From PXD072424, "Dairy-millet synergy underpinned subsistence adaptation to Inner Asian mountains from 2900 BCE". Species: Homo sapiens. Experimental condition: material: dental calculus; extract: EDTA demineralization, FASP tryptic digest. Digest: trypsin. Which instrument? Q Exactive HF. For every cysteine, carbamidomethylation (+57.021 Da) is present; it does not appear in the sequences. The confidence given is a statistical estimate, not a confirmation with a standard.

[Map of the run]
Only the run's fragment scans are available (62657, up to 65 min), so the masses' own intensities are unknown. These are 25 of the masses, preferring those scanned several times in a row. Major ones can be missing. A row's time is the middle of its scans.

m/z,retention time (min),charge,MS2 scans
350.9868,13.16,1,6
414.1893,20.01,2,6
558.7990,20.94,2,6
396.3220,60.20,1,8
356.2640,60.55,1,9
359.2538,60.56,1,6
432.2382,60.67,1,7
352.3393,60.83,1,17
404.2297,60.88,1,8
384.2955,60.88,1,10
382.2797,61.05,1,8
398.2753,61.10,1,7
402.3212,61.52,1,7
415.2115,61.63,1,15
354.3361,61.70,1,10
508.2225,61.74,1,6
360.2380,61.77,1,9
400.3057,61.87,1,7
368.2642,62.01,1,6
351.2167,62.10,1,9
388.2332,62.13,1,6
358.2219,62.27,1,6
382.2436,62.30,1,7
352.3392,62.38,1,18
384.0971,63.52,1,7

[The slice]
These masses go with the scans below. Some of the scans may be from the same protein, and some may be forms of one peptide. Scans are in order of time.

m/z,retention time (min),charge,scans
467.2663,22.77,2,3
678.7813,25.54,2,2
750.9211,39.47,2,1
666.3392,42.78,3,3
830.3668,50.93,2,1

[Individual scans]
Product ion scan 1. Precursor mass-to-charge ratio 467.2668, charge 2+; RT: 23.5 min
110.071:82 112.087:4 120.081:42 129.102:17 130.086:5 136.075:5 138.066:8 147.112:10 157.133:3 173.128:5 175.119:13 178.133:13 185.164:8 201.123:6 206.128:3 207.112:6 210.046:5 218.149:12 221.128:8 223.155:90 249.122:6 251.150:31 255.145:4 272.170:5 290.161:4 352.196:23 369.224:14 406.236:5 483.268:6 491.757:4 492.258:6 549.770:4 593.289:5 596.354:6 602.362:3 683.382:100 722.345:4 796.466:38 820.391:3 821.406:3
Peptide matches: {"HISLNPPR": "very strong, 99%"}
Assignments:
683.38 y6
223.16 a2
110.07 Imm-H
796.47 y7
251.15 b2
352.20 y3-NH3
369.22 y3
175.12 y1
596.35 y5
201.12 IS internal
483.27 y4
173.13 IS-CO internal
272.17 y2
255.15 y2-NH3
112.09 Imm-R-NH3

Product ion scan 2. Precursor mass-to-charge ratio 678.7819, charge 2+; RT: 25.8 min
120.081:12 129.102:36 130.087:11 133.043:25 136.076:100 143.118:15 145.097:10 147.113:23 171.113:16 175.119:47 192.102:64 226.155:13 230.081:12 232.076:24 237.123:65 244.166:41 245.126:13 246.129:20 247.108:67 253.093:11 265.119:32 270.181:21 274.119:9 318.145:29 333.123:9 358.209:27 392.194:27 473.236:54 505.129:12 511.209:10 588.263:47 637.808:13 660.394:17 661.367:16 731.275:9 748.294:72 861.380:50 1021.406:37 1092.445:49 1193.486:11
Peptide matches: {"YTACLCDDNPK": "very strong, 99%"}
Assignments:
136.08 Imm-Y
748.29 y6
247.11 b2-H2O
237.12 a2
473.24 y4
861.38 y7
1092.45 y9
588.26 y5
244.17 y2
1021.41 y8
129.10 y1-H2O
265.12 b2
318.15 b3-H2O
358.21 y3
133.04 Imm-C(cam)
232.08 AC internal
147.11 y1
226.16 y2-H2O
1193.49 y10
130.09 y1-NH3
511.21 y8^2
333.12 TAC internal

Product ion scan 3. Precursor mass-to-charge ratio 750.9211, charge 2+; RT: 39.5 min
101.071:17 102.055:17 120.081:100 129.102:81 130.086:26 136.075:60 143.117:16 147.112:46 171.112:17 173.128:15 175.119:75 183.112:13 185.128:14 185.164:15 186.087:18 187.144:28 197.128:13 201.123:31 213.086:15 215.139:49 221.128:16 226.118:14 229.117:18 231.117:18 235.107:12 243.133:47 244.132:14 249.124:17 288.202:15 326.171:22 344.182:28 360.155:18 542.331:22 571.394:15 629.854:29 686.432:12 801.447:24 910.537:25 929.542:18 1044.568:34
Peptide matches: {"LETLDKN(deam)N(deam)VLAIR": "very strong, 99%"}
Assignments:
175.12 y1
215.14 a2
243.13 b2
1044.57 y9
629.85 y11^2
344.18 b3
801.45 y7
326.17 b3-H2O
929.54 y8
102.06 Imm-E
288.20 y2
571.39 y5

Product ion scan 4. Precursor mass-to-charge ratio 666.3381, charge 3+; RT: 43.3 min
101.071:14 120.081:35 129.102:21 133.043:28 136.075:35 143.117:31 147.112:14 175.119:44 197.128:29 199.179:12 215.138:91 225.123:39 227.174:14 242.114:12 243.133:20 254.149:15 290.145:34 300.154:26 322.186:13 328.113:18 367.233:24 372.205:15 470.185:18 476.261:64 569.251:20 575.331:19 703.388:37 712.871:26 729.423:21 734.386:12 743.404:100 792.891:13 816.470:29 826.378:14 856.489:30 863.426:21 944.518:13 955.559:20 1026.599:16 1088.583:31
Peptide matches: {"ELGICPDDAAVIPIKN(deam)N(deam)R": "very strong, 98%"}
Assignments:
743.40 y6
215.14 a2
175.12 y1
225.12 b2-H2O
290.15 y2
856.49 y7
133.04 Imm-C(cam)
300.15 b3
712.87 y13^2
243.13 b2
955.56 y8
470.19 PDDAA internal
328.11 PDD internal
1026.60 y9
372.21 y6^2
792.89 y14^2

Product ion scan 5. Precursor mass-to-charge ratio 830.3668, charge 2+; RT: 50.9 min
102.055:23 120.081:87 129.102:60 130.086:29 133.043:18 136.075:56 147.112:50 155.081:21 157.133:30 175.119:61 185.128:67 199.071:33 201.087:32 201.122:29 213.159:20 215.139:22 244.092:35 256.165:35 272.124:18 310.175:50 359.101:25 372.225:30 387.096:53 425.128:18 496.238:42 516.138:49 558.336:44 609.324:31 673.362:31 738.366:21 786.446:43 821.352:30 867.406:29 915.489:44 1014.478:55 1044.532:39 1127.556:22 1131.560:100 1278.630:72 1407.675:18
Peptide matches: {"QN(deam)CELFEQ(deam)LGEYK": "very strong, 98%"}
Assignments:
120.08 Imm-F
129.10 y1-H2O
136.08 Imm-Y
1014.48 y8
387.10 b3-NH3
310.18 y2
147.11 y1
516.14 b4-NH3
496.24 y4
244.09 b2
609.32 y5
821.35 precursor-H2O^2
867.41 y7
130.09 y1-NH3
102.06 Imm-E
1127.56 y9
738.37 y6
133.04 Imm-C(cam)

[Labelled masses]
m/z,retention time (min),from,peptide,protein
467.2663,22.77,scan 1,HISLNPPR,RNASE3
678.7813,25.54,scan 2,YTACLCDDNPK,PIP
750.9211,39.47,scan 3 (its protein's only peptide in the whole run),LETLDKN(deam)N(deam)VLAIR,OLFM4 (rests on one peptide)
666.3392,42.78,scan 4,ELGICPDDAAVIPIKN(deam)N(deam)R,PIP
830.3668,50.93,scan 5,QN(deam)CELFEQ(deam)LGEYK,ALB

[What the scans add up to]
- Scans 2 and 4: 2 peptides of Prolactin-inducible protein (PIP, P12273). These scans cover residues 86-96 and 119-136 of its 146 residues.